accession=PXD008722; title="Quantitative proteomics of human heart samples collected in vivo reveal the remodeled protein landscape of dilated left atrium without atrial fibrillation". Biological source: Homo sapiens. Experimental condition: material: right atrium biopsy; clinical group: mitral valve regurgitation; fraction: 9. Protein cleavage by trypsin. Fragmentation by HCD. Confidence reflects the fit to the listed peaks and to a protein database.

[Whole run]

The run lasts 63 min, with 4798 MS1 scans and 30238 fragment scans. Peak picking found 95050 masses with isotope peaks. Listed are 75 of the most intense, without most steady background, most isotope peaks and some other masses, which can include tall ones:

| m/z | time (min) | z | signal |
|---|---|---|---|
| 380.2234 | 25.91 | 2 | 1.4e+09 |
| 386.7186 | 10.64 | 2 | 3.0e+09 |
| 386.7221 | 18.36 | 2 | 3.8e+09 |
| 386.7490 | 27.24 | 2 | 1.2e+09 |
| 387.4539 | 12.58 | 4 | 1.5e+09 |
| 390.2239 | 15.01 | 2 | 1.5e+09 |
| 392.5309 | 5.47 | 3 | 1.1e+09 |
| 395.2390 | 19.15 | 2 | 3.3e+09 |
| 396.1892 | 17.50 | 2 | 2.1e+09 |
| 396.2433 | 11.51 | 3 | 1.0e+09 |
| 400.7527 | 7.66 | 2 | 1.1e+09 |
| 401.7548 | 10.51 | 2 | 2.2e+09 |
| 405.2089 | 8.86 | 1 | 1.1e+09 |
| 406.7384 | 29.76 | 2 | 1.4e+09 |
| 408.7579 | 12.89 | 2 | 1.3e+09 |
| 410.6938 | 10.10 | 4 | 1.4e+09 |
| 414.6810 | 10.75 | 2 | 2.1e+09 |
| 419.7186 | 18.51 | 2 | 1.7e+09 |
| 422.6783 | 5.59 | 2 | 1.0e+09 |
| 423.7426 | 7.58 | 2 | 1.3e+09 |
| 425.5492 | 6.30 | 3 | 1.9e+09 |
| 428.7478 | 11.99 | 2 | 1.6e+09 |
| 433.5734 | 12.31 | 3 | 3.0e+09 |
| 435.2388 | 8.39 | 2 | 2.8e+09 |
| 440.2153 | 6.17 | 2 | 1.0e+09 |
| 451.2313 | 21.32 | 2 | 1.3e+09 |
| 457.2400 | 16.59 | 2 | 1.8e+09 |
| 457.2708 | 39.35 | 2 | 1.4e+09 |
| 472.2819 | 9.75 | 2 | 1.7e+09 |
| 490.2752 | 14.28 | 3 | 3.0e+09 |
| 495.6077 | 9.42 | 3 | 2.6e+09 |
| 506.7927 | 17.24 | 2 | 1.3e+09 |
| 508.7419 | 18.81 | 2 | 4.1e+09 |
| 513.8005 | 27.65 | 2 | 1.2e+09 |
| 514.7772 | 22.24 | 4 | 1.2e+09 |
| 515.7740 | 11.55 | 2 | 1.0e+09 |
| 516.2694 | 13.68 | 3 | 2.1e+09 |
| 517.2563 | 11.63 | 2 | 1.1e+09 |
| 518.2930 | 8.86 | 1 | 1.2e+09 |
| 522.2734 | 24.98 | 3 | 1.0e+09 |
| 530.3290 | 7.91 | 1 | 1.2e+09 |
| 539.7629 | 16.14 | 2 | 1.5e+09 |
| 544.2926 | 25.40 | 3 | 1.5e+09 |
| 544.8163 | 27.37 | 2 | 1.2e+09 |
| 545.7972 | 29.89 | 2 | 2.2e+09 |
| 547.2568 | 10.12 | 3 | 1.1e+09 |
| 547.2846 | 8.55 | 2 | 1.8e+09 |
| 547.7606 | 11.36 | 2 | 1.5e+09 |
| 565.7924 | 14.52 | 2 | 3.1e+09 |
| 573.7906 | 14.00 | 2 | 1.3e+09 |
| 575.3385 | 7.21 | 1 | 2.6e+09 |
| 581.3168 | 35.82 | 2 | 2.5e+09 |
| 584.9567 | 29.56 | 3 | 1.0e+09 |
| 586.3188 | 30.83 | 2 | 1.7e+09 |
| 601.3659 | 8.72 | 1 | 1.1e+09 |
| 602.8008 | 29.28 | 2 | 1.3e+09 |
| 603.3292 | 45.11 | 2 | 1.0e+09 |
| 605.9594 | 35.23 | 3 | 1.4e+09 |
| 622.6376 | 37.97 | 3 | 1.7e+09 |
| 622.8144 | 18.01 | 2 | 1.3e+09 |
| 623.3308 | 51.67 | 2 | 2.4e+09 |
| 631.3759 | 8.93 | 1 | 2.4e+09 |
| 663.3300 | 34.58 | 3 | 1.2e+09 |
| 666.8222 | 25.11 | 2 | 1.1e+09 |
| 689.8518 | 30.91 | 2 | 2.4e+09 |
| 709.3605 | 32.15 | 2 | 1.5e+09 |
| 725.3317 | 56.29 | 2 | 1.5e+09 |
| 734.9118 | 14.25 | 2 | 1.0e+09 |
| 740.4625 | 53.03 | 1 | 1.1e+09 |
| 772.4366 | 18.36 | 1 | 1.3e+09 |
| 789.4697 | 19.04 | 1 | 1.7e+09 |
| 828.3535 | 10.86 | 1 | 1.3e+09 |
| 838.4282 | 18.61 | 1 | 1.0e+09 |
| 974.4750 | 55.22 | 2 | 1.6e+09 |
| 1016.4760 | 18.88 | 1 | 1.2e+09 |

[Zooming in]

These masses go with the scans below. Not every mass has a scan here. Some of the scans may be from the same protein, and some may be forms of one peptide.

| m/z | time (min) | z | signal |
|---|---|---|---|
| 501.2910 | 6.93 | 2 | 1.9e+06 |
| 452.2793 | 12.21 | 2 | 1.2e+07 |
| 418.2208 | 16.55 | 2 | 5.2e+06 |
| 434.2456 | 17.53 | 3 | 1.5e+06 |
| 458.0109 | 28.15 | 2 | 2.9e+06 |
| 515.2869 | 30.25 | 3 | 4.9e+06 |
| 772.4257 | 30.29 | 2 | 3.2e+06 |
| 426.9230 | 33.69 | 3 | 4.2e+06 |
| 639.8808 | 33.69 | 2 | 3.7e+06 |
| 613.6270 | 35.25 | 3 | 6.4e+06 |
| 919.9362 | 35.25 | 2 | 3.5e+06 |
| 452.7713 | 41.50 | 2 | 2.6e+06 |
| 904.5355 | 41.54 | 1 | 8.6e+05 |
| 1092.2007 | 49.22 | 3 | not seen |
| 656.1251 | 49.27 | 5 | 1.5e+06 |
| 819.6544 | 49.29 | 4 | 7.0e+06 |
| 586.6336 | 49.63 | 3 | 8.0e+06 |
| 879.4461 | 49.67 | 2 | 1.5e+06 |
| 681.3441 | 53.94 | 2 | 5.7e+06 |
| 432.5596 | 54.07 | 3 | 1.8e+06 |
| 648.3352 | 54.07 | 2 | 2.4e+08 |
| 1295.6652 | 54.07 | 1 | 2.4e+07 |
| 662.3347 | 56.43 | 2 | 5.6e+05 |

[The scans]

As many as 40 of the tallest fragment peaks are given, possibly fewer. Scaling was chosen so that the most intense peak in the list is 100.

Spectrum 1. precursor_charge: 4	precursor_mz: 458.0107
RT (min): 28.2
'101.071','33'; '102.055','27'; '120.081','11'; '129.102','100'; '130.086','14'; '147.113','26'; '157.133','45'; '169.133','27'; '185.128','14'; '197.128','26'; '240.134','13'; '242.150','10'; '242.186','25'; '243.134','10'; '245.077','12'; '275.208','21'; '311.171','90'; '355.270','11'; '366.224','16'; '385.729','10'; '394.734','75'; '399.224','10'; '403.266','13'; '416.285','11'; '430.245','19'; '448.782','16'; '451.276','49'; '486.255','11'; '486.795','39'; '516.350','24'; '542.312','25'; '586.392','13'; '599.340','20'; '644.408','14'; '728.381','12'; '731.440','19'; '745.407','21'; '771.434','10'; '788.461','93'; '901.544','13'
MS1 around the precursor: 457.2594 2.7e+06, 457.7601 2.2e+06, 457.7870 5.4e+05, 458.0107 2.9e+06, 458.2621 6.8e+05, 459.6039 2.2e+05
Best hit: EVEKIEQNGLALIQNK isolated at M+3
Confidence: toss-up, 60%
Other candidates: DEISQVLGKLNKLDQK isolated at M+1 (long shot, 5%)
The fragments do not clearly separate these candidates.
Protein: Nesprin-1 (SYNE1, Q8NF91), if the peptide is right
Peak annotations (best match): 147.11 y1 | 486.26 b4 | 599.34 b5 | 728.38 b6 | 129.10 y1-H2O | 130.09 y1-NH3 | 102.06 a1 | 101.07 Q immonium

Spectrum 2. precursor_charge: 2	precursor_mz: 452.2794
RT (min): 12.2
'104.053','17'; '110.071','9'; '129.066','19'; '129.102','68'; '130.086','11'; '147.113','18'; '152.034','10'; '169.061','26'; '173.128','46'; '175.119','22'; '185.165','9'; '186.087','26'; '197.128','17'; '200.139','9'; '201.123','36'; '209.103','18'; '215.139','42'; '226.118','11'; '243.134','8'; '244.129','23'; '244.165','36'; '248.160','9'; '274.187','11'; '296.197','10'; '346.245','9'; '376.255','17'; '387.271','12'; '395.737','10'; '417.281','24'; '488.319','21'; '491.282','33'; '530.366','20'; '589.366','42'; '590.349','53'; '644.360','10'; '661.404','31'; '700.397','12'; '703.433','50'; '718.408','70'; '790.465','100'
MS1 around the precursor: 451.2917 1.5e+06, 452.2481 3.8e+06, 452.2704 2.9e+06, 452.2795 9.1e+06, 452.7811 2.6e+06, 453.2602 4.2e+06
Best hit: ISLVDKTK
Confidence: near certain, 99%
Other candidates: -
Protein: Epsilon-sarcoglycan (SGCE, O43556)
Peak annotations: 147.11 y1 | 248.16 y2 | 376.26 y3 | 491.28 y4 | 590.35 y5 | 703.43 y6 | 790.47 y7 | 395.74 y7(2+) | 201.12 b2 | 129.10 y1-H2O | 130.09 y1-NH3 | 296.20 b3-H2O | 173.13 a2

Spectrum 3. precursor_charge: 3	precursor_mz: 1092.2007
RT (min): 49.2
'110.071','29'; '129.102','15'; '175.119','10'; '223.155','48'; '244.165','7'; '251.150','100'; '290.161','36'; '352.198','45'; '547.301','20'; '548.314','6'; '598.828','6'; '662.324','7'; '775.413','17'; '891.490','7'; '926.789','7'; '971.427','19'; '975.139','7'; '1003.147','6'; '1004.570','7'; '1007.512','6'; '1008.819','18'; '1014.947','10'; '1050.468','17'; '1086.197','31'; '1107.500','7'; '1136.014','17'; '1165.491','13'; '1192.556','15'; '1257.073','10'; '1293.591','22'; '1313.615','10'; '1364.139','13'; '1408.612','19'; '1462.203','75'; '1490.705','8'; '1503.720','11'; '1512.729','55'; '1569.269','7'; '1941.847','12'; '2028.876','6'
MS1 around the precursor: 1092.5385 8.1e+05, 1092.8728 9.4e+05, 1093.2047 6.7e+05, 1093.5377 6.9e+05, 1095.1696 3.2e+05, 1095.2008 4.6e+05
Best hit: HLTPVTLELGGKSPC[Carbamidomethyl]YIDKDC[Carbamidomethyl]DLDIVC[Carbamidomethyl]R
Confidence: near certain, 99%
Other candidates: -
Protein: Aldehyde dehydrogenase family 3 member A2 (ALDH3A2, P51648)
Peak annotations: 175.12 y1 | 547.30 y4 | 662.32 y5 | 775.41 y6 | 1050.47 y8 | 1165.49 y9 | 1293.59 y10 | 1408.61 y11 | 1941.85 y15 | 971.43 y15(2+) | 2028.88 y16 | 1014.95 y16(2+) | 1107.50 y18(2+) | 1136.01 y19(2+) | 1192.56 y20(2+) | 1257.07 y21(2+) | 1313.62 y22(2+) | 1364.14 y23(2+) | 1462.20 y25(2+) | 975.14 y25(3+) | 1512.73 y26(2+) | 1008.82 y26(3+) | 1569.27 y27(2+) | 251.15 b2 | 352.20 b3 | 548.31 b5 | 891.49 b8 | 1004.57 b9 | 223.16 a2 | 1086.20 precursor-H2O(3+) | 110.07 H immonium

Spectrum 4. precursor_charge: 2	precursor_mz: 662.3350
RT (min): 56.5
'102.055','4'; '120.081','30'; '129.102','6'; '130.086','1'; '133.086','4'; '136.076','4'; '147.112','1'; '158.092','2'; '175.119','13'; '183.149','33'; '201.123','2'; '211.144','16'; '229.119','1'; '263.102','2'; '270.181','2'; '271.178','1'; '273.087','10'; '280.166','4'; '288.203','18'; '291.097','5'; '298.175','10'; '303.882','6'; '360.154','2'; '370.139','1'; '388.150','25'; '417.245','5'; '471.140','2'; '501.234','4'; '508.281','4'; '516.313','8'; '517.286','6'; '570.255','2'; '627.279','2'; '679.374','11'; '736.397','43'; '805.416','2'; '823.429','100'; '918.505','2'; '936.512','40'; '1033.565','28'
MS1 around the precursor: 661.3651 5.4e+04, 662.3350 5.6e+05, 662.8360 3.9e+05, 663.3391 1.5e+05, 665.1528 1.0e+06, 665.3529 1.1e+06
Best hit: [Formyl]-DFPLSGYVELR
Confidence: very likely, 85%
Other candidates: -
Protein: NADH dehydrogenase [ubiquinone] iron-sulfur protein 3, mitochondrial (NDUFS3, O75489)
Peak annotations: 175.12 y1 | 288.20 y2 | 417.25 y3 | 516.31 y4 | 679.37 y5 | 736.40 y6 | 823.43 y7 | 936.51 y8 | 1033.57 y9 | 517.29 y9(2+) | 291.10 b2 | 388.15 b3 | 501.23 b4 | 158.09 y1-NH3 | 271.18 y2-NH3 | 805.42 y7-H2O | 918.51 y8-H2O | 508.28 y9-H2O(2+) | 273.09 b2-H2O | 370.14 b3-H2O | 570.26 b5-H2O | 627.28 b6-H2O | 263.10 a2 | 360.15 a3 | 183.15 internal-PL-CO | 201.12 internal-LS | 211.14 internal-PL | 229.12 internal-VE | 280.17 internal-PLS-H2O | 298.18 internal-PLS | 102.06 E immonium | 120.08 F immonium | 136.08 Y immonium

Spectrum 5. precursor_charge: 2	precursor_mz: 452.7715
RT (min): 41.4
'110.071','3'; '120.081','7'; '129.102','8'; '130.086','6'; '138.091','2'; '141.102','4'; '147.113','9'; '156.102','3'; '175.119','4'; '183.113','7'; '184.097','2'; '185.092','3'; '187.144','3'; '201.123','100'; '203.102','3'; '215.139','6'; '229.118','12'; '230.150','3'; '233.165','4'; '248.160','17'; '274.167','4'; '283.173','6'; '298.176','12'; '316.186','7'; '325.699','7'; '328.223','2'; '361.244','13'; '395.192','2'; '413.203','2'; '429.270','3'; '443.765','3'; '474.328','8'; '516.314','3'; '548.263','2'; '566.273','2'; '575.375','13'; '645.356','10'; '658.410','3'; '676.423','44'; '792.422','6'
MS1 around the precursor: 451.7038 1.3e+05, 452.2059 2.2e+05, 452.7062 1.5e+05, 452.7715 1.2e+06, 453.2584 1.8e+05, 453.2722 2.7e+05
Best hit: DLTTILTK
Confidence: near certain, 99%
Other candidates: -
Protein: Nesprin-1 (SYNE1, Q8NF91)
Peak annotations: 147.11 y1 | 248.16 y2 | 361.24 y3 | 474.33 y4 | 575.38 y5 | 676.42 y6 | 229.12 b2 | 129.10 y1-H2O | 130.09 y1-NH3 | 230.15 y2-H2O | 658.41 y6-H2O | 413.20 b4-H2O | 201.12 a2 | 443.77 precursor-H2O(2+) | 185.09 internal-TT-H2O | 187.14 internal-LT-CO | 203.10 internal-TT | 215.14 internal-LT | 298.18 internal-LTT-H2O | 316.19 internal-LTT | 328.22 internal-TIL | 429.27 internal-LTTI

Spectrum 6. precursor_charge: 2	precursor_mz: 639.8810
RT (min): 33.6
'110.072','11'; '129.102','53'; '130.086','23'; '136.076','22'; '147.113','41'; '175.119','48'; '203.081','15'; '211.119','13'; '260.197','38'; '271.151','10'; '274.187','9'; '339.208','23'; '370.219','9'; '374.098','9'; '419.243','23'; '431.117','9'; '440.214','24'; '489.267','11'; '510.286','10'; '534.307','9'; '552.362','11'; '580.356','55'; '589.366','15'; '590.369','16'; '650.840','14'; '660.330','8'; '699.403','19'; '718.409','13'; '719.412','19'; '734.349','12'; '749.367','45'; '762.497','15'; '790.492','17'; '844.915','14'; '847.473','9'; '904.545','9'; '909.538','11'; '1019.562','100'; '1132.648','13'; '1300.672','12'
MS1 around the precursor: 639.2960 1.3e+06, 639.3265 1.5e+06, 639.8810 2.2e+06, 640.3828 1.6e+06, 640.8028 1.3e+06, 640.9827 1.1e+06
Best hit: GGRVPLPINDLK
Confidence: near certain, 99%
Other candidates: -
Protein: Epsilon-sarcoglycan (SGCE, O43556)
Peak annotations: 147.11 y1 | 260.20 y2 | 489.27 y4 | 699.40 y6 | 909.54 y8 | 271.15 b3 | 370.22 b4 | 580.36 b6 | 339.21 b7(2+) | 790.49 b8 | 1019.56 b10 | 510.29 b10(2+) | 1132.65 b11 | 129.10 y1-H2O | 130.09 y1-NH3 | 552.36 a6 | 762.50 a8 | 440.21 internal-PIND

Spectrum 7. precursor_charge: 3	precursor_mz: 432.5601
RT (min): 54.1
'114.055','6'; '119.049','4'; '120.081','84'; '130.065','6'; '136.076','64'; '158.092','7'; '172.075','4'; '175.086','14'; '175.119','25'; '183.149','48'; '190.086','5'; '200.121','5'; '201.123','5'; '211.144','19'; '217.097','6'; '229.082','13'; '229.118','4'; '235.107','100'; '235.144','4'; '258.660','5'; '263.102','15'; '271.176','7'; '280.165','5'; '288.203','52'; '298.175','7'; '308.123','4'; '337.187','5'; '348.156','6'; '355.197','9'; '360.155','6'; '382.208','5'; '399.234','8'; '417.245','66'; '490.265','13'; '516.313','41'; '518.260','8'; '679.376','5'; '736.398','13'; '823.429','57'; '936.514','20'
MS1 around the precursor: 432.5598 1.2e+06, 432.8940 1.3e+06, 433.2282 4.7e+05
Against scan 4, the neutral mass is about 28.00 Da lighter. Shared peaks include scan 4's y1, y2, y3, y4, y5, y6, y7 and y8. Moved by the same mass: scan 4's b2 to 263.10, b3 to 360.16.
Best hit: DFPLSGYVELR
Confidence: near certain, 99%
Other candidates: -
Protein: NADH dehydrogenase [ubiquinone] iron-sulfur protein 3, mitochondrial (NDUFS3, O75489)
Peak annotations: 175.12 y1 | 288.20 y2 | 417.25 y3 | 516.31 y4 | 258.66 y4(2+) | 679.38 y5 | 736.40 y6 | 823.43 y7 | 936.51 y8 | 263.10 b2 | 360.16 b3 | 158.09 y1-NH3 | 271.18 y2-NH3 | 399.23 y3-H2O | 200.12 y3-H2O(2+) | 235.11 a2 | 183.15 internal-PL-CO | 201.12 internal-LS | 211.14 internal-PL | 229.12 internal-VE | 280.17 internal-PLS-H2O | 298.18 internal-PLS | 308.12 internal-SGY | 355.20 internal-PLSG | 518.26 internal-PLSGY | 120.08 F immonium | 136.08 Y immonium

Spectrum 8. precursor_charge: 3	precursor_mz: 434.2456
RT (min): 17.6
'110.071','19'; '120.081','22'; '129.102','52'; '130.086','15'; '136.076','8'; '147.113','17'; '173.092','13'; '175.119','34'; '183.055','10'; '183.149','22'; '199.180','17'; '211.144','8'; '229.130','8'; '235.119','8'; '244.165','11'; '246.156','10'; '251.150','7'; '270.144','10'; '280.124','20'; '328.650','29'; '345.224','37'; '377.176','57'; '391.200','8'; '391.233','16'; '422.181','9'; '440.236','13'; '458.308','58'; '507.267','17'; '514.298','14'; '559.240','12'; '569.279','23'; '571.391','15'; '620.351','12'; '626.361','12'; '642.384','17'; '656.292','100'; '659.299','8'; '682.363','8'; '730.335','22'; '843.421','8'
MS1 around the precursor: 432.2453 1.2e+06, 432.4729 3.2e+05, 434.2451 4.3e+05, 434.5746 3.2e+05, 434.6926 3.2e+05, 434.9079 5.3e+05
Best hit: KDEQTGAIIVAR
Confidence: near certain, 99%
Other candidates: -
Protein: MAGUK p55 subfamily member 7 (MPP7, Q5T2T1)
Peak annotations: 175.12 y1 | 246.16 y2 | 345.22 y3 | 458.31 y4 | 571.39 y5 | 659.30 b6 | 730.34 b7 | 843.42 b8 | 229.13 y2-NH3

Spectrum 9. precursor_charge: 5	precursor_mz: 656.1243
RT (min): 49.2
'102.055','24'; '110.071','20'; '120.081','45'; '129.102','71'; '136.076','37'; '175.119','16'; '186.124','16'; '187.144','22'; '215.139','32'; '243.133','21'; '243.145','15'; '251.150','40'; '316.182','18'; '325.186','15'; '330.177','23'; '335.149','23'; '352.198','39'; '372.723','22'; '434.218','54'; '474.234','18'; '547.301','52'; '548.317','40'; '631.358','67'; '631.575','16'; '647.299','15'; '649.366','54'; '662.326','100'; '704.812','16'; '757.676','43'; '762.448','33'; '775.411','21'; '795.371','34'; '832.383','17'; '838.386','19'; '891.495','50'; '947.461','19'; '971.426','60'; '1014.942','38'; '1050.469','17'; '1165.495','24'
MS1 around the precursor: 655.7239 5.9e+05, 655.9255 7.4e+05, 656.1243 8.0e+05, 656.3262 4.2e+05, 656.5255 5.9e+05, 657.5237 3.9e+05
Best hit: HLTPVTLELGGKSPC[Carbamidomethyl]YIDKDC[Carbamidomethyl]DLDIVC[Carbamidomethyl]R isolated at M+2
Confidence: near certain, 99%
Other candidates: -
Protein: Aldehyde dehydrogenase family 3 member A2 (ALDH3A2, P51648)
Peak annotations: 175.12 y1 | 335.15 y2 | 434.22 y3 | 547.30 y4 | 662.33 y5 | 775.41 y6 | 1050.47 y8 | 1165.50 y9 | 647.30 y10(2+) | 704.81 y11(2+) | 971.43 y15(2+) | 1014.94 y16(2+) | 757.68 y19(3+) | 795.37 y20(3+) | 838.39 y21(3+) | 251.15 b2 | 352.20 b3 | 548.32 b5 | 649.37 b6 | 325.19 b6(2+) | 762.45 b7 | 891.50 b8 | 631.36 b6-H2O | 316.18 b6-H2O(2+) | 372.72 b7-H2O(2+) | 186.12 internal-GK | 187.14 internal-LT-CO | 215.14 internal-LT | 243.13 internal-LE | 243.15 internal-GGK | 330.18 internal-GGKS | 102.06 E immonium | 110.07 H immonium | 136.08 Y immonium

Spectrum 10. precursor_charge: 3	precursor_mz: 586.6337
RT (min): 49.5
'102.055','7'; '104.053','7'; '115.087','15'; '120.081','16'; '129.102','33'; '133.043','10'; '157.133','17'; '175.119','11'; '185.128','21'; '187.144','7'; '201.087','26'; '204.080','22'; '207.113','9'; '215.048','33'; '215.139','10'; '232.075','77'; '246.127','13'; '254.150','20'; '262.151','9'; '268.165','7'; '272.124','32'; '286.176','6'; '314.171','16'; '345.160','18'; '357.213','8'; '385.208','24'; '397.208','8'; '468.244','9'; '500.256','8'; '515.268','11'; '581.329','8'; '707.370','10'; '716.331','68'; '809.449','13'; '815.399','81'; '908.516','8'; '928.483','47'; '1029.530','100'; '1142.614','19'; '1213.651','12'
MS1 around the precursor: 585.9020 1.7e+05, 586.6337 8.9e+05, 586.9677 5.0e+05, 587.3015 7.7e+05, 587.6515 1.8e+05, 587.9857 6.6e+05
Best hit: AC[Carbamidomethyl]LAEAITLVESTHSR
Confidence: near certain, 99%
Other candidates: -
Protein: Methylmalonic aciduria type A protein, mitochondrial (MMAA, Q8IVH4)
Peak annotations: 175.12 y1 | 262.15 y2 | 500.26 y4 | 716.33 y6 | 815.40 y7 | 928.48 y8 | 1029.53 y9 | 515.27 y9(2+) | 1142.61 y10 | 1213.65 y11 | 707.37 y13(2+) | 232.08 b2 | 345.16 b3 | 204.08 a2 | 157.13 internal-LA-CO | 185.13 internal-LA | 187.14 internal-IT-CO | 201.09 internal-AE | 215.14 internal-IT | 268.17 internal-AIT-H2O | 272.12 internal-AEA | 286.18 internal-AIT | 314.17 internal-LAE | 385.21 internal-LAEA | 102.06 E immonium | 133.04 C(cam) immonium

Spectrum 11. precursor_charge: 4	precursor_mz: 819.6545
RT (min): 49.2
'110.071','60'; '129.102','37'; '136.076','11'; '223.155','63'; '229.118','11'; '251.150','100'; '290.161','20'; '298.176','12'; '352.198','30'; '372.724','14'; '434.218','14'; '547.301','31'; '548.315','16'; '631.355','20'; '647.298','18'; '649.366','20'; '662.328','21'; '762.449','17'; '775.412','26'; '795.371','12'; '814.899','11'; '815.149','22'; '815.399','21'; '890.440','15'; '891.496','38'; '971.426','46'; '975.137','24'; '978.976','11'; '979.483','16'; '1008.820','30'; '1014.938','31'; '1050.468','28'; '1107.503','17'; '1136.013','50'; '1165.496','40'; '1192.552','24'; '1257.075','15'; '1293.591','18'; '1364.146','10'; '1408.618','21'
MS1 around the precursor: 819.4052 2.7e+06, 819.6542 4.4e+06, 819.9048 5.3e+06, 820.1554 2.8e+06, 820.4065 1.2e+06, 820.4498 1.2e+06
Best hit: HLTPVTLELGGKSPC[Carbamidomethyl]YIDKDC[Carbamidomethyl]DLDIVC[Carbamidomethyl]R isolated at M+1
Confidence: near certain, 99%
Other candidates: -
Protein: Aldehyde dehydrogenase family 3 member A2 (ALDH3A2, P51648)
Peak annotations: 434.22 y3 | 547.30 y4 | 662.33 y5 | 775.41 y6 | 890.44 y7 | 1050.47 y8 | 1165.50 y9 | 1293.59 y10 | 647.30 y10(2+) | 1408.62 y11 | 971.43 y15(2+) | 1014.94 y16(2+) | 1107.50 y18(2+) | 1136.01 y19(2+) | 1192.55 y20(2+) | 795.37 y20(3+) | 1257.08 y21(2+) | 1364.15 y23(2+) | 975.14 y25(3+) | 1008.82 y26(3+) | 251.15 b2 | 352.20 b3 | 548.32 b5 | 649.37 b6 | 762.45 b7 | 891.50 b8 | 631.36 b6-H2O | 372.72 b7-H2O(2+) | 223.16 a2 | 814.90 precursor-H2O(4+) | 815.15 precursor-NH3(4+) | 229.12 internal-ID | 298.18 internal-TPV | 110.07 H immonium | 136.08 Y immonium | 815.40 precursor-NH3(4+)+i

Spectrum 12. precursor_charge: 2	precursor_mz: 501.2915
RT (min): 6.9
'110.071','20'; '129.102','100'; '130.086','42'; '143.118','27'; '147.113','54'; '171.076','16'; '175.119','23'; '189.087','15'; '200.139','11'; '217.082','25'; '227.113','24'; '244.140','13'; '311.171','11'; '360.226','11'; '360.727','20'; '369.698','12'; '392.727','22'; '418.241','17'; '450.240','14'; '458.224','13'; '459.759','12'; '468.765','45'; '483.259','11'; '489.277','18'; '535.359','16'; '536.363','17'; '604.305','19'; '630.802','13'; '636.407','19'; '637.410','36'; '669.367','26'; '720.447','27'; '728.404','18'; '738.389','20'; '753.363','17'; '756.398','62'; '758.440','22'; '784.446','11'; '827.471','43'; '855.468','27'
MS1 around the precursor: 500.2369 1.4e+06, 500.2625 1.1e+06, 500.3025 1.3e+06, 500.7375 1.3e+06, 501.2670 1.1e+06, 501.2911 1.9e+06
Best hit: SRPLTNSVK
Confidence: near certain, 99%
Other candidates: -
Protein: Tetratricopeptide repeat protein 19, mitochondrial (TTC19, Q6DKK2)
Peak annotations: 147.11 y1 | 758.44 y7 | 244.14 b2 | 669.37 b6 | 756.40 b7 | 855.47 b8 | 129.10 y1-H2O | 130.09 y1-NH3 | 227.11 b2-NH3 | 738.39 b7-H2O | 369.70 b7-H2O(2+) | 728.40 a7 | 827.47 a8

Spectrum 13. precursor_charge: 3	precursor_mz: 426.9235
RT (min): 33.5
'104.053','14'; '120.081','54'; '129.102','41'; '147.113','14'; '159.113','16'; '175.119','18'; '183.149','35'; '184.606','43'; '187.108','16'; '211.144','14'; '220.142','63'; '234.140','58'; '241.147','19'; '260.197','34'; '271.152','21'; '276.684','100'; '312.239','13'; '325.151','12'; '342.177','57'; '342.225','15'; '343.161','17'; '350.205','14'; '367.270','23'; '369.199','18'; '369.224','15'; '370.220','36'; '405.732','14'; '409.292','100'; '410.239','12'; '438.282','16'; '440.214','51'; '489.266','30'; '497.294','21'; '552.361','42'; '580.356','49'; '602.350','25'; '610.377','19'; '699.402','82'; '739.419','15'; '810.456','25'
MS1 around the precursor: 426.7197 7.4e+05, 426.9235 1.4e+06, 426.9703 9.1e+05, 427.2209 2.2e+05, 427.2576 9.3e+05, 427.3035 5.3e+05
The same neutral mass as scan 6, in a different charge state and at about the same time. Shared peaks include that scan's b3, b4, b6, y1, y2, y4 and y6.
Best hit: GGRVPLPINDLK
Confidence: near certain, 99%
Other candidates: -
Protein: Epsilon-sarcoglycan (SGCE, O43556)
Peak annotations: 147.11 y1 | 260.20 y2 | 489.27 y4 | 602.35 y5 | 699.40 y6 | 350.21 y6(2+) | 271.15 b3 | 370.22 b4 | 234.14 b5(2+) | 580.36 b6 | 129.10 y1-H2O | 342.23 a4 | 552.36 a6 | 343.16 internal-IND | 440.21 internal-PIND

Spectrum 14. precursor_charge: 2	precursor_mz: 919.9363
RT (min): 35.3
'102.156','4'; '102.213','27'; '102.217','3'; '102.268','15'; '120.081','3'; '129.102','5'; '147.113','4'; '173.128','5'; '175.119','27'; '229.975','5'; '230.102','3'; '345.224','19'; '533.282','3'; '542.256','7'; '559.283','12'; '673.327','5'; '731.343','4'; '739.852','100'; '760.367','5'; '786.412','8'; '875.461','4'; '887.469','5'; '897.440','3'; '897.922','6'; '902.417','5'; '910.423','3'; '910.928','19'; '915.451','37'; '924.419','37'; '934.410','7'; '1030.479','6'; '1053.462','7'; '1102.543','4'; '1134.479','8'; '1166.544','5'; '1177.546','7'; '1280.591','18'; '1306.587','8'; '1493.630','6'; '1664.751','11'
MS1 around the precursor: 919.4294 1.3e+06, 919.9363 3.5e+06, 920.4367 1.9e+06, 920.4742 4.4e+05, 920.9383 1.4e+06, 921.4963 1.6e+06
Best hit: AFTGREFDELNPSAQ[Deamidated]R
Confidence: very likely, 95%
Other candidates: -
Protein: Sarcoplasmic/endoplasmic reticulum calcium ATPase 2 (ATP2A2, P16615)
Peak annotations: 175.12 y1 | 559.28 y5 | 673.33 y6 | 786.41 y7 | 915.45 y8 | 1030.48 y9 | 1177.55 y10 | 1306.59 y11 | 533.28 b5 | 924.42 b8 | 1053.46 b9 | 1166.54 b10 | 1280.59 b11 | 1664.75 b15 | 542.26 y5-NH3 | 897.44 y8-H2O | 910.93 precursor-H2O(2+) | 120.08 F immonium

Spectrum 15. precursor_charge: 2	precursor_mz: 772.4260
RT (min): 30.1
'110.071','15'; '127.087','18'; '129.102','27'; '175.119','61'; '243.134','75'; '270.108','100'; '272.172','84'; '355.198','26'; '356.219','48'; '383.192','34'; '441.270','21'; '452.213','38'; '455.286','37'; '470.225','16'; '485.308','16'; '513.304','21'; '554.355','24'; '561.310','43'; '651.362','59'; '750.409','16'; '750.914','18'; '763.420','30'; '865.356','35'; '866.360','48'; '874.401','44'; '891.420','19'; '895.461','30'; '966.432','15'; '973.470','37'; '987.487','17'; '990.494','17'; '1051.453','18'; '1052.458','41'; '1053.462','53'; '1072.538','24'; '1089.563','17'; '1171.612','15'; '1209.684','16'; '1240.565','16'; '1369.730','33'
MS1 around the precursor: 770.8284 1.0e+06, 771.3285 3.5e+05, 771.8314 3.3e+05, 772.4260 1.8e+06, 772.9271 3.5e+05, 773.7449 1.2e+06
Best hit: IEIVVVGTGDRTER
Confidence: near certain, 99%
Other candidates: -
Protein: NADH dehydrogenase [ubiquinone] 1 alpha subcomplex assembly factor 3 (NDUFAF3, Q9BU61)
Peak annotations: 175.12 y1 | 561.31 y4 | 891.42 y8 | 990.49 y9 | 1089.56 y10 | 651.36 y12(2+) | 243.13 b2 | 356.22 b3 | 455.29 b4 | 554.36 b5 | 1369.73 b13 | 874.40 y8-NH3 | 973.47 y9-NH3 | 1072.54 y10-NH3 | 1171.61 y11-NH3 | 763.42 precursor-H2O(2+) | 441.27 internal-EIVV

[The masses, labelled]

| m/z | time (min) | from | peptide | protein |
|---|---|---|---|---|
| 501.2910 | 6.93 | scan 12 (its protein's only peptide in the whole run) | SRPLTNSVK | TTC19 (rests on one peptide) |
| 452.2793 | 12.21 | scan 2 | ISLVDKTK | SGCE |
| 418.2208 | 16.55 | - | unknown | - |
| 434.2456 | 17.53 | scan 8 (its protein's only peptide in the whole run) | KDEQTGAIIVAR | MPP7 (rests on one peptide) |
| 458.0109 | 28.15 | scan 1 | EVEKIEQNGLALIQNK isolated at M+3 (uncertain) | SYNE1, if the peptide is right |
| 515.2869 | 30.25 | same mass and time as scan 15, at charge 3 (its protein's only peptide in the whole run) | IEIVVVGTGDRTER | NDUFAF3 (rests on one peptide) |
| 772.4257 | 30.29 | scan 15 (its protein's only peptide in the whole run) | IEIVVVGTGDRTER | NDUFAF3 (rests on one peptide) |
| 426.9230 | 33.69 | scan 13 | GGRVPLPINDLK | SGCE |
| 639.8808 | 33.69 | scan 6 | GGRVPLPINDLK | SGCE |
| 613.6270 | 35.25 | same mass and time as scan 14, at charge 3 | AFTGREFDELNPSAQ[Deamidated]R | ATP2A2 |
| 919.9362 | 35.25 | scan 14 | AFTGREFDELNPSAQ[Deamidated]R | ATP2A2 |
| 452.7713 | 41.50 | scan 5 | DLTTILTK | SYNE1 |
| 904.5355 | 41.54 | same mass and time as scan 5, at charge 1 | DLTTILTK | SYNE1 |
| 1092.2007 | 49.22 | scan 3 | HLTPVTLELGGKSPC[Carbamidomethyl]YIDKDC[Carbamidomethyl]DLDIVC[Carbamidomethyl]R | ALDH3A2 |
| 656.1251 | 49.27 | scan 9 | HLTPVTLELGGKSPC[Carbamidomethyl]YIDKDC[Carbamidomethyl]DLDIVC[Carbamidomethyl]R isolated at M+2 | ALDH3A2 |
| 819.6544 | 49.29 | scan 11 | HLTPVTLELGGKSPC[Carbamidomethyl]YIDKDC[Carbamidomethyl]DLDIVC[Carbamidomethyl]R isolated at M+1 | ALDH3A2 |
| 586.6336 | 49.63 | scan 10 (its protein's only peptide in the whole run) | AC[Carbamidomethyl]LAEAITLVESTHSR | MMAA (rests on one peptide) |
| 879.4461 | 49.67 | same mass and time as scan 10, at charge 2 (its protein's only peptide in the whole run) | AC[Carbamidomethyl]LAEAITLVESTHSR | MMAA (rests on one peptide) |
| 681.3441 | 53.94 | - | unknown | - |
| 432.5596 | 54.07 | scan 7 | DFPLSGYVELR | NDUFS3 |
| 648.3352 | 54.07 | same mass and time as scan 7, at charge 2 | DFPLSGYVELR | NDUFS3 |
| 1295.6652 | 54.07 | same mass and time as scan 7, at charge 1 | DFPLSGYVELR | NDUFS3 |
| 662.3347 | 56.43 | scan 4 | [Formyl]-DFPLSGYVELR | NDUFS3 |

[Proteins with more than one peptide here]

- Scans 2, 6 and 13: 2 peptides of Epsilon-sarcoglycan (SGCE, O43556). These scans cover residues 208-219 and 273-280 of its 437 residues.